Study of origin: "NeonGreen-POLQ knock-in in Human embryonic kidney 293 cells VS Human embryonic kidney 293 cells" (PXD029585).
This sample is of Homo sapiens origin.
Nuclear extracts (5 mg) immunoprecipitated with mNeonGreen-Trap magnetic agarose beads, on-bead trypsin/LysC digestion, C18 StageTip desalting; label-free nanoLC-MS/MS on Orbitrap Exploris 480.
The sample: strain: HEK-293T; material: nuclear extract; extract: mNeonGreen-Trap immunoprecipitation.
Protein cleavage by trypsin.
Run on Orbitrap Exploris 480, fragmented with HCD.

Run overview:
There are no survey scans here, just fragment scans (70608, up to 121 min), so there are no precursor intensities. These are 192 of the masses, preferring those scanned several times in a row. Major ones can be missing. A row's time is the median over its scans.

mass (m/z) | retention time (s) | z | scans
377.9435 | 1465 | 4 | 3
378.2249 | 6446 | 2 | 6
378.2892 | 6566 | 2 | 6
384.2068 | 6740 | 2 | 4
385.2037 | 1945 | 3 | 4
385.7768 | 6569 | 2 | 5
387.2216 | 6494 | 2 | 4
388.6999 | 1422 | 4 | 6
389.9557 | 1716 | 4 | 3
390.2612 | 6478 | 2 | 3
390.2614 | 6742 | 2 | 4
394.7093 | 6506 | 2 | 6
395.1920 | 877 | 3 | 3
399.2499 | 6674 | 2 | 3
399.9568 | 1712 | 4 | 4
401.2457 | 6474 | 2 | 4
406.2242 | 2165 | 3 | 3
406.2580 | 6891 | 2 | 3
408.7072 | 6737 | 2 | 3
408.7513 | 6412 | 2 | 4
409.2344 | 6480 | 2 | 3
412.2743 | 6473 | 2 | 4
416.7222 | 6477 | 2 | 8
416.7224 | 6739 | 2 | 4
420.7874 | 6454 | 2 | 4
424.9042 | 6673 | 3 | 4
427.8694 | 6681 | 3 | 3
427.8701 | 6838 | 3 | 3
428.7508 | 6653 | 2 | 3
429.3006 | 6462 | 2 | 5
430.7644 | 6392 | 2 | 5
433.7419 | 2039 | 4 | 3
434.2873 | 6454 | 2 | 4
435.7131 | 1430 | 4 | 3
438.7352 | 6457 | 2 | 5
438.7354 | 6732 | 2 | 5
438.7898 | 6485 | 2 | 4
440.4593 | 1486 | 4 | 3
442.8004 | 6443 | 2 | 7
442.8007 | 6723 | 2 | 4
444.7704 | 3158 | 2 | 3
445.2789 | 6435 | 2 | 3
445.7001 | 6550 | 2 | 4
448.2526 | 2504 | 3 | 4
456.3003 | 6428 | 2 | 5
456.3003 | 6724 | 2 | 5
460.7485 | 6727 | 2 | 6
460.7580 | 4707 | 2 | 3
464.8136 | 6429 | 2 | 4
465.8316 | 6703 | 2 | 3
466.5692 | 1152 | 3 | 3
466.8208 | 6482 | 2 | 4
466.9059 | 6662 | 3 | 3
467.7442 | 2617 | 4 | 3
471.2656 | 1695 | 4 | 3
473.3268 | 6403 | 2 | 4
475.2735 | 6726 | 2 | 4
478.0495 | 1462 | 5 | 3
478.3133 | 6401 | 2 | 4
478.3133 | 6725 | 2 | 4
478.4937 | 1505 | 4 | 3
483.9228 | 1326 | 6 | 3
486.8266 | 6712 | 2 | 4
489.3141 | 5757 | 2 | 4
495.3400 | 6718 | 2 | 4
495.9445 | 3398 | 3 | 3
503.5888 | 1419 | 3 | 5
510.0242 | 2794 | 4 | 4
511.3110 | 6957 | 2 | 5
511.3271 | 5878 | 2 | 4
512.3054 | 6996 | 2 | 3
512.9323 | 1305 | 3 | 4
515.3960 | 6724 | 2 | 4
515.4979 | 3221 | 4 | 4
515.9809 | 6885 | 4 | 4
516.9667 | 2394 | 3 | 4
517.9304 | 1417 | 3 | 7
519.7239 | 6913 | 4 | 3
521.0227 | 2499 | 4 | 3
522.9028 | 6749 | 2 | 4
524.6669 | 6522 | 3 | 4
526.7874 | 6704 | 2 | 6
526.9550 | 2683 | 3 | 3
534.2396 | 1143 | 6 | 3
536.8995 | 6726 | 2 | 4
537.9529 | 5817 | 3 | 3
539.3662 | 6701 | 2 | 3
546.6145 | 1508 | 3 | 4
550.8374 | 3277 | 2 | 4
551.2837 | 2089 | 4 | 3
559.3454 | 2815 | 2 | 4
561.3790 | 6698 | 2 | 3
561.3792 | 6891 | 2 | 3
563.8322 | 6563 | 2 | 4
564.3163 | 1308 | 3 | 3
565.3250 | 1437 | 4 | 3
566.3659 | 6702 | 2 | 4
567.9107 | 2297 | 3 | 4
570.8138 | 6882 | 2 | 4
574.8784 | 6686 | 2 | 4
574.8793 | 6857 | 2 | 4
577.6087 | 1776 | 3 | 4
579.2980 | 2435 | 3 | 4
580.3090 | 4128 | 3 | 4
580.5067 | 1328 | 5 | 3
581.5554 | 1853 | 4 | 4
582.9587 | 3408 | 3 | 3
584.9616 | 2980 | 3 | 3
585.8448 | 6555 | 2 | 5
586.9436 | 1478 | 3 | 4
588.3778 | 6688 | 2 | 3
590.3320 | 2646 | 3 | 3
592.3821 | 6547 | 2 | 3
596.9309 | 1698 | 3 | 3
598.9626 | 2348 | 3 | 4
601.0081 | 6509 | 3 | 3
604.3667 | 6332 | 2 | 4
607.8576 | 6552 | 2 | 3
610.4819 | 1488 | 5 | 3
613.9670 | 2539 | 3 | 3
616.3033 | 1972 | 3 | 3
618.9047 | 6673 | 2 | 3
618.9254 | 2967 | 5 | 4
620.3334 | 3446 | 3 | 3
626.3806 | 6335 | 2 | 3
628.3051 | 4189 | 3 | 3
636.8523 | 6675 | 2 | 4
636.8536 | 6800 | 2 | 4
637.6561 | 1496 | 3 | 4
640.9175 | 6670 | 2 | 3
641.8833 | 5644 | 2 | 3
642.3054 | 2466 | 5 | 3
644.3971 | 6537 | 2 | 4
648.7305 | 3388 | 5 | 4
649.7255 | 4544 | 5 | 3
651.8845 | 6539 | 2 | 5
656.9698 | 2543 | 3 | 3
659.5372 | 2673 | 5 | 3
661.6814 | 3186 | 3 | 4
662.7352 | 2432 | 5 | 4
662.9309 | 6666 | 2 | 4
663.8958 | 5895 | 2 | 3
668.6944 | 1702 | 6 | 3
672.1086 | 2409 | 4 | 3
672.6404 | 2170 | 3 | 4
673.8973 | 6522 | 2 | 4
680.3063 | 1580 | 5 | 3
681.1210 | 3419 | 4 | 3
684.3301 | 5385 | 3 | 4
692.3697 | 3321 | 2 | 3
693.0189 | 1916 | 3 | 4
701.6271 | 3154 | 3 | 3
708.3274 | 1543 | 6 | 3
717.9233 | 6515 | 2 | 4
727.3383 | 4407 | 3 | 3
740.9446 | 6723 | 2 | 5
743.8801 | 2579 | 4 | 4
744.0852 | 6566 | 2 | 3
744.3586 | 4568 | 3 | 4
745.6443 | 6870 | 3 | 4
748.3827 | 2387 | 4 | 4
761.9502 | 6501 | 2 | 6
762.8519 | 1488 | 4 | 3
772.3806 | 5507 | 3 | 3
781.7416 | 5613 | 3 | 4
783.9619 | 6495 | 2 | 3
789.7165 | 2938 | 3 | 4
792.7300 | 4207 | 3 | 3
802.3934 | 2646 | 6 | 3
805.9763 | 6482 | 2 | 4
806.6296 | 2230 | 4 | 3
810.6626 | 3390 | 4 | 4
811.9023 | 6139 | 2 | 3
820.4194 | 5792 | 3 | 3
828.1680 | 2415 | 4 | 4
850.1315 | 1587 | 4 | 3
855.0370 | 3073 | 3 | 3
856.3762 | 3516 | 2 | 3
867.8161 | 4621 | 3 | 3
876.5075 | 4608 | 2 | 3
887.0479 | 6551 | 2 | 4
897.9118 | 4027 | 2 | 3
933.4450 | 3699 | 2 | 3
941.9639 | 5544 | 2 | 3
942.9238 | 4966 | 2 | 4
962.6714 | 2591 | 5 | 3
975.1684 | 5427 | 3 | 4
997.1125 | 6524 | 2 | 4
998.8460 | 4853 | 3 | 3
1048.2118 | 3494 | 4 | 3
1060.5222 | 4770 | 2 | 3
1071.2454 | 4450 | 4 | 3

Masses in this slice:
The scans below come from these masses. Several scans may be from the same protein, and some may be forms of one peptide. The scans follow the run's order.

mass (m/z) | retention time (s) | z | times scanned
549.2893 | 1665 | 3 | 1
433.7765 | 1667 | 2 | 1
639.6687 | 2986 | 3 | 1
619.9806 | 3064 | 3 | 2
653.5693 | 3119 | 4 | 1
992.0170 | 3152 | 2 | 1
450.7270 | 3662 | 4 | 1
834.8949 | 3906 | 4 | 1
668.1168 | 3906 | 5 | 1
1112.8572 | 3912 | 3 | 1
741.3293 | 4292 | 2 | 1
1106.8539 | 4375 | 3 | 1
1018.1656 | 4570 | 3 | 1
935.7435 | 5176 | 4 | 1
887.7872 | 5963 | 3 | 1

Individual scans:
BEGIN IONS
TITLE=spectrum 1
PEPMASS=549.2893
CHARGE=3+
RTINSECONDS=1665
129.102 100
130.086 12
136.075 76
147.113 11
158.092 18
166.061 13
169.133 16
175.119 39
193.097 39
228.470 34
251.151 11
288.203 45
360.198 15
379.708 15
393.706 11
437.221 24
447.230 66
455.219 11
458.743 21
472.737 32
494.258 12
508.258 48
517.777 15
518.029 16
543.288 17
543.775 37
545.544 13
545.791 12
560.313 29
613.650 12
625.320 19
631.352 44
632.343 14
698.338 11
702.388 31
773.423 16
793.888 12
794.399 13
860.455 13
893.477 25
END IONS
Candidate: RREMAAASAAAISGAGR
Reliability: 0.99
Source protein: Kinesin-like protein KIF22 (KIF22, Q14807)
Assigned peaks: 158.092 (y1-NH3), 175.119 (y1), 360.198 (y4), 393.706 (b7++), 437.221 (b8++), 447.230 (y5), 472.737 (b9++), 508.258 (b10++), 543.288 (p-H2O+++), 543.775 (b11++), 560.313 (y6), 631.352 (y7), 698.338 (b6-NH3), 702.388 (y8), 773.423 (y9), 860.455 (y10)

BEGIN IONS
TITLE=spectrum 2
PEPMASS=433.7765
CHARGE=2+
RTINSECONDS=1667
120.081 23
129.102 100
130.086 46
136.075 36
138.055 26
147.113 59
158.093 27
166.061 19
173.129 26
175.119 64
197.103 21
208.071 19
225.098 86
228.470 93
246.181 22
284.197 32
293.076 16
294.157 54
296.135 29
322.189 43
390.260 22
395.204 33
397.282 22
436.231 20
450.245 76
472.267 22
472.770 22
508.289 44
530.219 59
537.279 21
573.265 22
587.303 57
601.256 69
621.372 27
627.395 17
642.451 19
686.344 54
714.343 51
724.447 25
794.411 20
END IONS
Candidate: SHAVLLVK
Reliability: 0.99
Source protein: Kinesin-like protein KIF22 (KIF22, Q14807)
Assigned peaks: 129.102 (y1-H2O), 130.086 (y1-NH3), 147.113 (y1), 197.103 (a2), 225.098 (b2), 246.181 (y2), 284.197 (internal-AVL), 296.135 (b3), 390.260 (y7++), 395.204 (b4), 397.282 (internal-AVLL), 508.289 (b5), 621.372 (b6), 642.451 (y6)

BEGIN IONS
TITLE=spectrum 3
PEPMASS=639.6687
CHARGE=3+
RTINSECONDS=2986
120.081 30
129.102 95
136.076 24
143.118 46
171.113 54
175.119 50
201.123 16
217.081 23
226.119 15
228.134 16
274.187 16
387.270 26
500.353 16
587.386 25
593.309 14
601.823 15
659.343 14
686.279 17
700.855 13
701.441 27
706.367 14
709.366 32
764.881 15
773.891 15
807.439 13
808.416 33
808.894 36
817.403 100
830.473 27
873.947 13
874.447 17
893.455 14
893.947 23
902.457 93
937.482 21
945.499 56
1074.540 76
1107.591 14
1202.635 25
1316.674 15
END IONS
Candidate: IGISETNKEDENSLLVR
Reliability: 0.99
Source protein: CASP8-associated protein 2 (CASP8AP2, Q9UKL3)
Assigned peaks: 143.118 (a2), 171.113 (b2), 175.119 (y1), 201.123 (internal-IS), 217.081 (internal-SE), 274.187 (y2), 387.270 (y3), 500.353 (y4), 587.386 (y5), 593.309 (y10-NH3++), 601.823 (y10++), 700.855 (y12-NH3++), 709.366 (y12++), 764.881 (y13-H2O++), 773.891 (y13++), 808.894 (y14-NH3++), 817.403 (y14++), 830.473 (y7), 873.947 (y15++), 874.447 (y15++ iso1), 893.455 (y16-H2O++), 893.947 (y16-NH3++), 902.457 (y16++), 945.499 (y8), 1074.540 (y9), 1202.635 (y10), 1316.674 (y11)

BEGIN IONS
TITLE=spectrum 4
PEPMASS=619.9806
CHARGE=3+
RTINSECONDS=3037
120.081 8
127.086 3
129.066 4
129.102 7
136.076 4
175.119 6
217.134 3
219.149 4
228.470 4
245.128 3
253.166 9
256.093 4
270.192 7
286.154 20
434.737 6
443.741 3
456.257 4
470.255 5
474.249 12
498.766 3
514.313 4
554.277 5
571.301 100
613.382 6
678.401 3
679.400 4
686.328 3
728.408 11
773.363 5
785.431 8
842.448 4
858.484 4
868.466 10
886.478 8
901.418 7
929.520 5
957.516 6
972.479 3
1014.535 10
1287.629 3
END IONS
Candidate: LRPFVDGTAGASDPPCVR
Reliability: 0.99
Source protein: Kinesin-like protein KIF22 (KIF22, Q14807)
Assigned peaks: 120.081 (imm F), 127.086 (b2-NH3++), 129.066 (internal-AG), 175.119 (y1), 217.134 (internal-PF-CO), 245.128 (internal-PF), 253.166 (b2-NH3), 270.192 (b2), 286.154 (y5++), 434.737 (b8-H2O++), 443.741 (b8++), 470.255 (b9-H2O++), 474.249 (y4), 498.766 (b10-H2O++), 514.313 (b4), 554.277 (y5-NH3), 571.301 (y5), 613.382 (b5), 686.328 (y6), 728.408 (b6), 773.363 (y7), 785.431 (b7), 858.484 (a8), 868.466 (b8-H2O), 886.478 (b8), 901.418 (y9), 929.520 (a9), 957.516 (b9), 1014.535 (b10), 1287.629 (b13)

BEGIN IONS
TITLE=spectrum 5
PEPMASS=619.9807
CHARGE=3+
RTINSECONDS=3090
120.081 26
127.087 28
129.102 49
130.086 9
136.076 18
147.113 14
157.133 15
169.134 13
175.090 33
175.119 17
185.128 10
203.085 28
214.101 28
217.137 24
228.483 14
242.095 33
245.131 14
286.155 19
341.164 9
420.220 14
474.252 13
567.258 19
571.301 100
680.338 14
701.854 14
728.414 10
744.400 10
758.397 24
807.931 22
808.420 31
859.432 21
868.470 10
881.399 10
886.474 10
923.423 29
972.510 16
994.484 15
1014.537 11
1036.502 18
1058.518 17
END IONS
Same precursor as scan 4. The peaks in common include scan 4's b6, b8, b10, y1, y4, y5 and y5++.
Candidate: LRPFVDGTAGASDPPCVR
Reliability: 0.90
Source protein: Kinesin-like protein KIF22 (KIF22, Q14807)
Assigned peaks: 120.081 (imm F), 127.087 (b2-NH3++), 175.119 (y1), 286.155 (y5++), 474.252 (y4), 571.301 (y5), 728.414 (b6), 868.470 (b8-H2O), 886.474 (b8), 1014.537 (b10)

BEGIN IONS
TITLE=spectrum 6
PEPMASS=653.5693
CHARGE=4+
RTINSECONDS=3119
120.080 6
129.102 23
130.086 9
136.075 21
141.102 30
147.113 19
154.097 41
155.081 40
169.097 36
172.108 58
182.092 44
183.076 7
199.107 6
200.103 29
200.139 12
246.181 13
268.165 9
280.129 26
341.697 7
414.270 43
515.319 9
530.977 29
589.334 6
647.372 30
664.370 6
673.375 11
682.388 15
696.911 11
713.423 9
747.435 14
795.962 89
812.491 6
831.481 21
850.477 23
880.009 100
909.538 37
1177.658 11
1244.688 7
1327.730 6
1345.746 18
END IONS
Candidate: NIDSKEVDAMHQWENTPLKAER
Reliability: 0.60
Could also be: something else (0.40)
Source protein: CASP8-associated protein 2 (CASP8AP2, Q9UKL3), if the peptide is right
Assigned peaks: 200.139 (a2), 713.423 (y6)
Likely also present: QAPAPTVIRDPPSITPAVK, 3+, precursor 653.37. Ions: 147.113 (y1), 200.103 (b2), 246.181 (y2), 414.270 (y4), 515.319 (y5), 812.491 (y8), 909.538 (y9)

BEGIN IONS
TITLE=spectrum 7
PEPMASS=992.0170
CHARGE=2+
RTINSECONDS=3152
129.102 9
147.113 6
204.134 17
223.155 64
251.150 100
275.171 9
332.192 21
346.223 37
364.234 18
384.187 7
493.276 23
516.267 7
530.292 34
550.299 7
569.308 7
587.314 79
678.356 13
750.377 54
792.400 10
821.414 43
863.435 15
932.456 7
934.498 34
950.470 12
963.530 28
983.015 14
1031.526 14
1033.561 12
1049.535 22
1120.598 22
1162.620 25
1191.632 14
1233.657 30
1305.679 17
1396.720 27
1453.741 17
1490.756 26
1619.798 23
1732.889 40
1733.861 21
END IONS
Candidate: HLLEGQNASVLAYGPTGAGK
Reliability: 0.99
Source protein: Kinesin-like protein KIF22 (KIF22, Q14807)
Assigned peaks: 129.102 (y1-H2O), 147.113 (y1), 204.134 (y2), 223.155 (a2), 251.150 (b2), 275.171 (y3), 332.192 (y4), 346.223 (b3-H2O), 364.234 (b3), 384.187 (internal-PTGAG), 493.276 (b4), 516.267 (b10-H2O++), 530.292 (y6), 550.299 (b5), 569.308 (y7-H2O), 587.314 (y7), 678.356 (b6), 750.377 (y8), 792.400 (b7), 821.414 (y9), 863.435 (b8), 932.456 (b9-H2O), 934.498 (y10), 950.470 (b9), 983.015 (p-H2O++), 1031.526 (b10-H2O), 1033.561 (y11), 1049.535 (b10), 1120.598 (y12), 1162.620 (b11), 1191.632 (y13), 1233.657 (b12), 1305.679 (y14), 1396.720 (b13), 1453.741 (b14), 1490.756 (y16), 1619.798 (y17), 1732.889 (y18)

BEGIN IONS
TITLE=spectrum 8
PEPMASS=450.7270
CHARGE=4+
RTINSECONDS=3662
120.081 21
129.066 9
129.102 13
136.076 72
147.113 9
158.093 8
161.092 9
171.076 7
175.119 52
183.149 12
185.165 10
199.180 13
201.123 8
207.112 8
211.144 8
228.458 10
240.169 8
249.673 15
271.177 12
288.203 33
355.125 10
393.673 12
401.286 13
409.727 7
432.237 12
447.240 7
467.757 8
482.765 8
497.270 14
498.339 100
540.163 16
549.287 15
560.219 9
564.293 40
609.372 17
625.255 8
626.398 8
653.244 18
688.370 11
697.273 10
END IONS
Candidate: unidentified

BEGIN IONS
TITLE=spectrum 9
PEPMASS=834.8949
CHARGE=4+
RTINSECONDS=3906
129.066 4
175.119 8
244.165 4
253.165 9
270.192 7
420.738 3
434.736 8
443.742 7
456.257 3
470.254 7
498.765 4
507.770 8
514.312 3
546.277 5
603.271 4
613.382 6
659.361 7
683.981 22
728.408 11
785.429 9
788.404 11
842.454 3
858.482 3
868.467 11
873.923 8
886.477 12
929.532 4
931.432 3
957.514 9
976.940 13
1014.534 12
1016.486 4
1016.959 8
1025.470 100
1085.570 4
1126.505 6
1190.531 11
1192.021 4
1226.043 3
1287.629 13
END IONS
Compared with scan 5, the neutral mass is about 1478.63 Da heavier. Shared peaks include that scan's b6, b8, b10 and y1. Shifted by that mass, divided by the ion's charge: scan 5's y5++ to 1025.470 (y18++ here).
Candidate: LRPFVDGTAGASDPPCVRGM[+15.9949]DSCSLEIANWR
Reliability: 0.99
Source protein: Kinesin-like protein KIF22 (KIF22, Q14807)
Assigned peaks: 129.066 (internal-AG), 175.119 (y1), 253.165 (b2-NH3), 270.192 (b2), 434.736 (b8-H2O++), 443.742 (b8++), 470.254 (b9-H2O++), 498.765 (b10-H2O++), 507.770 (b10++), 514.312 (b4), 546.277 (y4), 613.382 (b5), 659.361 (y5), 683.981 (y18+++), 728.408 (b6), 785.429 (b7), 788.404 (y6), 858.482 (a8), 868.467 (b8-H2O), 886.477 (b8), 957.514 (b9), 976.940 (y17++), 1014.534 (b10), 1016.959 (y18-NH3++), 1025.470 (y18++), 1085.570 (b11), 1126.505 (y20++), 1190.531 (y22++), 1226.043 (y23++), 1287.629 (b13)

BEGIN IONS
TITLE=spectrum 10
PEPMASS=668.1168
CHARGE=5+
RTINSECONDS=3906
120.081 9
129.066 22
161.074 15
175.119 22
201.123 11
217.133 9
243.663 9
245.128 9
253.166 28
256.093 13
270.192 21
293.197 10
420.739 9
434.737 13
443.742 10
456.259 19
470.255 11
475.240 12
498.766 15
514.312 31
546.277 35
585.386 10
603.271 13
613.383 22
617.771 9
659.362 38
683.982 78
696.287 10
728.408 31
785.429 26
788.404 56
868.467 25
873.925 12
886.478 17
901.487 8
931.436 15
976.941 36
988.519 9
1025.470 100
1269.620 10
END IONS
Same neutral mass as scan 9, at another charge and at about the same time. Recurring here: that scan's b8++, y1, y4, y5, y6, y17++, y18++ and y18+++.
Candidate: LRPFVDGTAGASDPPCVRGM[+15.9949]DSCSLEIANWR
Reliability: 0.99
Source protein: Kinesin-like protein KIF22 (KIF22, Q14807)
Assigned peaks: 120.081 (imm F), 129.066 (internal-AG), 175.119 (y1), 201.123 (internal-SL), 217.133 (internal-PF-CO), 245.128 (internal-PF), 253.166 (b2-NH3), 270.192 (b2), 434.737 (b8-H2O++), 443.742 (b8++), 470.255 (b9-H2O++), 475.240 (y3), 498.766 (b10-H2O++), 514.312 (b4), 546.277 (y4), 585.386 (a5), 613.383 (b5), 659.362 (y5), 683.982 (y18+++), 728.408 (b6), 785.429 (b7), 788.404 (y6), 868.467 (b8-H2O), 886.478 (b8), 901.487 (y7), 976.941 (y17++), 988.519 (y8), 1025.470 (y18++), 1269.620 (b13-H2O)

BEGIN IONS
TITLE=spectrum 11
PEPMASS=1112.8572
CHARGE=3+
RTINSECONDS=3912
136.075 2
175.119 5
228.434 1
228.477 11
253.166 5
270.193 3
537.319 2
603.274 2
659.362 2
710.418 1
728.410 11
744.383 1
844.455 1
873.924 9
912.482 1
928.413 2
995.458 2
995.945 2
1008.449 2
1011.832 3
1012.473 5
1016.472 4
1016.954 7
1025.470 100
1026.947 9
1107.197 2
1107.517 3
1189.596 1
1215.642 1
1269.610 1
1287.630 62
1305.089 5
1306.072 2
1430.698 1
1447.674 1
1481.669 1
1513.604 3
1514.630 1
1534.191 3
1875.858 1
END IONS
The same neutral mass as scan 9, at another charge and at about the same time. The peaks in common include scan 9's b2, b6, b13, y1, y5 and y18++.
Candidate: LRPFVDGTAGASDPPCVRGM[+15.9949]DSCSLEIANWR
Reliability: 0.60
Could also be: something else (0.40)
Source protein: Kinesin-like protein KIF22 (KIF22, Q14807), if the peptide is right
Assigned peaks: 175.119 (y1), 253.166 (b2-NH3), 270.193 (b2), 659.362 (y5), 728.410 (b6), 928.413 (y16++), 1016.472 (y18-H2O++), 1016.954 (y18-NH3++), 1025.470 (y18++), 1287.630 (b13), 1305.089 (y25++), 1534.191 (y29++)

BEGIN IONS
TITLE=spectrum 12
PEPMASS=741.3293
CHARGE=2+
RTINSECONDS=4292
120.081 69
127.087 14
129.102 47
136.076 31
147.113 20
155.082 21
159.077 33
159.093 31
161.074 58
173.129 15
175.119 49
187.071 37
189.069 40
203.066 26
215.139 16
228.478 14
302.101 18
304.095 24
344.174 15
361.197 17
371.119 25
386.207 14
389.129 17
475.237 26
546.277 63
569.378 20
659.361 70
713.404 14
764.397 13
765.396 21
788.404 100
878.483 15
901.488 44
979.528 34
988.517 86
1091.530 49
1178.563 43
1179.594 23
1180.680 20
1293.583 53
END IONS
Compared with scan 10, the neutral mass is about 1854.90 Da lighter. Recurring here: that scan's y1, y3, y4, y5, y6, y7 and y8.
Candidate: GMDSCSLEIANWR
Reliability: 0.99
Source protein: Kinesin-like protein KIF22 (KIF22, Q14807)
Assigned peaks: 159.093 (imm W), 161.074 (a2), 175.119 (y1), 189.069 (b2), 203.066 (internal-DS), 304.095 (b3), 344.174 (y2-NH3), 361.197 (y2), 475.237 (y3), 546.277 (y4), 659.361 (y5), 788.404 (y6), 901.488 (y7), 988.517 (y8), 1091.530 (y9), 1178.563 (y10), 1293.583 (y11)

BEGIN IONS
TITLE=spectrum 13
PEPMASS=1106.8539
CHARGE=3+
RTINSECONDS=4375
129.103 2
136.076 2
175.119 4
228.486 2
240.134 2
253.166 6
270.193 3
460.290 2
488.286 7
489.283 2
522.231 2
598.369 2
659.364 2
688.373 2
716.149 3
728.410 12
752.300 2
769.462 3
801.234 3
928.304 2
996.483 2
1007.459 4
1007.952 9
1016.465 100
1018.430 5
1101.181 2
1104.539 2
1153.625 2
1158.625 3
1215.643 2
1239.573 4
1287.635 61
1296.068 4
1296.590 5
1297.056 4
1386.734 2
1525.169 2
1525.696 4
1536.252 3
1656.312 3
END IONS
Candidate: LRPFVDGTAGASDPPCVRGM[+15.9949]D[-18.0106]SCSLEIANWR
Reliability: 0.10
Could also be: LRPFVDGTAGASDPPCVRGM[+15.9949]DS[-18.0106]CSLEIANWR (0.10); LRPFVDGTAGASDPPCVRGM[+15.9949]DSCS[-18.0106]LEIANWR (0.10); LRPFVDGTAGASDPPCVRGM[+15.9949]DSCSLE[-18.0106]IANWR (0.05); something else (0.65)
Source protein: Kinesin-like protein KIF22 (KIF22, Q14807), if the peptide is right
Assigned peaks (first sequence): 175.119 (y1), 253.166 (b2-NH3), 270.193 (b2), 659.364 (y5), 728.410 (b6), 1007.459 (y18-H2O++), 1007.952 (y18-NH3++), 1016.465 (y18++), 1101.181 (p-NH3+++), 1287.635 (b13), 1296.068 (y25++)

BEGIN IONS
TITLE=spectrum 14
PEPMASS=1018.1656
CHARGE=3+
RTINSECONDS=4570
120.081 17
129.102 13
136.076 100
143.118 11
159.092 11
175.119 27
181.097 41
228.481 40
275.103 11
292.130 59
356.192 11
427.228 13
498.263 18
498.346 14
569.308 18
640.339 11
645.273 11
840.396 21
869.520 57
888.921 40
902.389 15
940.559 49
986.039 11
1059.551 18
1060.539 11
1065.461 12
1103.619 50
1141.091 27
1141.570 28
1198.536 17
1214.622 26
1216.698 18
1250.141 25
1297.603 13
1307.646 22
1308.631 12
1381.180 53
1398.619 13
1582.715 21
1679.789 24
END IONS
Candidate: YQFDAFYGERSTQQDIYAGSVQPILR
Reliability: 0.90
Source protein: Kinesin-like protein KIF22 (KIF22, Q14807)
Assigned peaks: 120.081 (imm F), 136.076 (imm Y), 175.119 (y1), 275.103 (b2-NH3), 292.130 (b2), 498.346 (y4), 869.520 (y8), 940.559 (y9), 1059.551 (y19++), 1103.619 (y10), 1141.091 (y20++), 1214.622 (y21++), 1216.698 (y11), 1250.141 (y22++), 1307.646 (y23++), 1381.180 (y24++)

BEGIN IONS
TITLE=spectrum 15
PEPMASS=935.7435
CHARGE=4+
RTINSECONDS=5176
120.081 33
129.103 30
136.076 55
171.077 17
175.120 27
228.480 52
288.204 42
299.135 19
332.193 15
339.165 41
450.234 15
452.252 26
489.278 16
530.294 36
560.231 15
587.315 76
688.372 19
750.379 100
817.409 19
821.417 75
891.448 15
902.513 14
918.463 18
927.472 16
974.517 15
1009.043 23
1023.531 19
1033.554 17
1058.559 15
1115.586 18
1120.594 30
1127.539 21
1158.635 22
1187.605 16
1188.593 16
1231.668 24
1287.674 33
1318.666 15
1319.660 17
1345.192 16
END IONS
Compared with scan 7, the neutral mass is about 1756.93 Da heavier. Recurring here: that scan's y4, y6, y7, y8, y9 and y12.
Candidate: STQQDIYAGSVQPILRHLLEGQNASVLAYGPTGAGK
Reliability: 0.90
Source protein: Kinesin-like protein KIF22 (KIF22, Q14807)
Assigned peaks: 129.103 (y1-H2O), 136.076 (imm Y), 171.077 (b2-H2O), 299.135 (b3-H2O), 332.193 (y4), 530.294 (y6), 560.231 (b5), 587.315 (y7), 750.379 (y8), 821.417 (y9), 1120.594 (y12), 1287.674 (y14-H2O), 1345.192 (b25-H2O++)

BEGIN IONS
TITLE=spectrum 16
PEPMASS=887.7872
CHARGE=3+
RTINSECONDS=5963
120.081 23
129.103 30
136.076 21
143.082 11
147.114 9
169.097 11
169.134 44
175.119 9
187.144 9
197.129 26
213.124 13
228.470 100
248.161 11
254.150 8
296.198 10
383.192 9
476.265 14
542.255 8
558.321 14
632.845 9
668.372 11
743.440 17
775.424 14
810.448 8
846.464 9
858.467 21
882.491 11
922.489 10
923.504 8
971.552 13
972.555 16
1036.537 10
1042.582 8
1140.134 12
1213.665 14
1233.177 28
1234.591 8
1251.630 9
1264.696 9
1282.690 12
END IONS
Candidate: AAAPVVMDVLQTDVSQNFGLELDTK
Reliability: 0.90
Source protein: CASP8-associated protein 2 (CASP8AP2, Q9UKL3)
Assigned peaks: 120.081 (imm F), 129.103 (y1-H2O), 143.082 (b2), 147.114 (y1), 248.161 (y2), 775.424 (y7), 922.489 (y8), 1036.537 (y9), 1234.591 (y11-NH3), 1251.630 (y11)

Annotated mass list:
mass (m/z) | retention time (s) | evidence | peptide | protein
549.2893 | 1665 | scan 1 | RREMAAASAAAISGAGR | KIF22
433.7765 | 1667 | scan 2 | SHAVLLVK | KIF22
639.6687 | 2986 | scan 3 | IGISETNKEDENSLLVR | CASP8AP2
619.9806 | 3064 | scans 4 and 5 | LRPFVDGTAGASDPPCVR | KIF22
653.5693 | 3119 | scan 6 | NIDSKEVDAMHQWENTPLKAER (uncertain) | CASP8AP2, if the peptide is right
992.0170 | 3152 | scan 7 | HLLEGQNASVLAYGPTGAGK | KIF22
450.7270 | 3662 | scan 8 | no label | -
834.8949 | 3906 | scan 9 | LRPFVDGTAGASDPPCVRGM[+15.9949]DSCSLEIANWR | KIF22
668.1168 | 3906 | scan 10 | LRPFVDGTAGASDPPCVRGM[+15.9949]DSCSLEIANWR | KIF22
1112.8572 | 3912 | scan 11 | LRPFVDGTAGASDPPCVRGM[+15.9949]DSCSLEIANWR (uncertain) | KIF22, if the peptide is right
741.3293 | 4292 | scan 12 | GMDSCSLEIANWR | KIF22
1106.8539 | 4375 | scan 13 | LRPFVDGTAGASDPPCVRGM[+15.9949]D[-18.0106]SCSLEIANWR (only a guess) | KIF22, if the peptide is right
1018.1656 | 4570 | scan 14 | YQFDAFYGERSTQQDIYAGSVQPILR | KIF22
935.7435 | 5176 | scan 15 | STQQDIYAGSVQPILRHLLEGQNASVLAYGPTGAGK | KIF22
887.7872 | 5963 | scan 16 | AAAPVVMDVLQTDVSQNFGLELDTK | CASP8AP2

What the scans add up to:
- Scans 1, 2, 4, 5, 7, 9, 10, 12, 14 and 15: 8 peptides of Kinesin-like protein KIF22 (KIF22, Q14807). These scans cover residues 11-27, 50-80, 88-133 and 246-253 of its 665 residues. Scans 11 and 13 may belong here too.
- Scans 3 and 16: 2 peptides of CASP8-associated protein 2 (CASP8AP2, Q9UKL3). These scans cover residues 646-662 and 708-732 of its 1982 residues. Scan 6 may belong here too.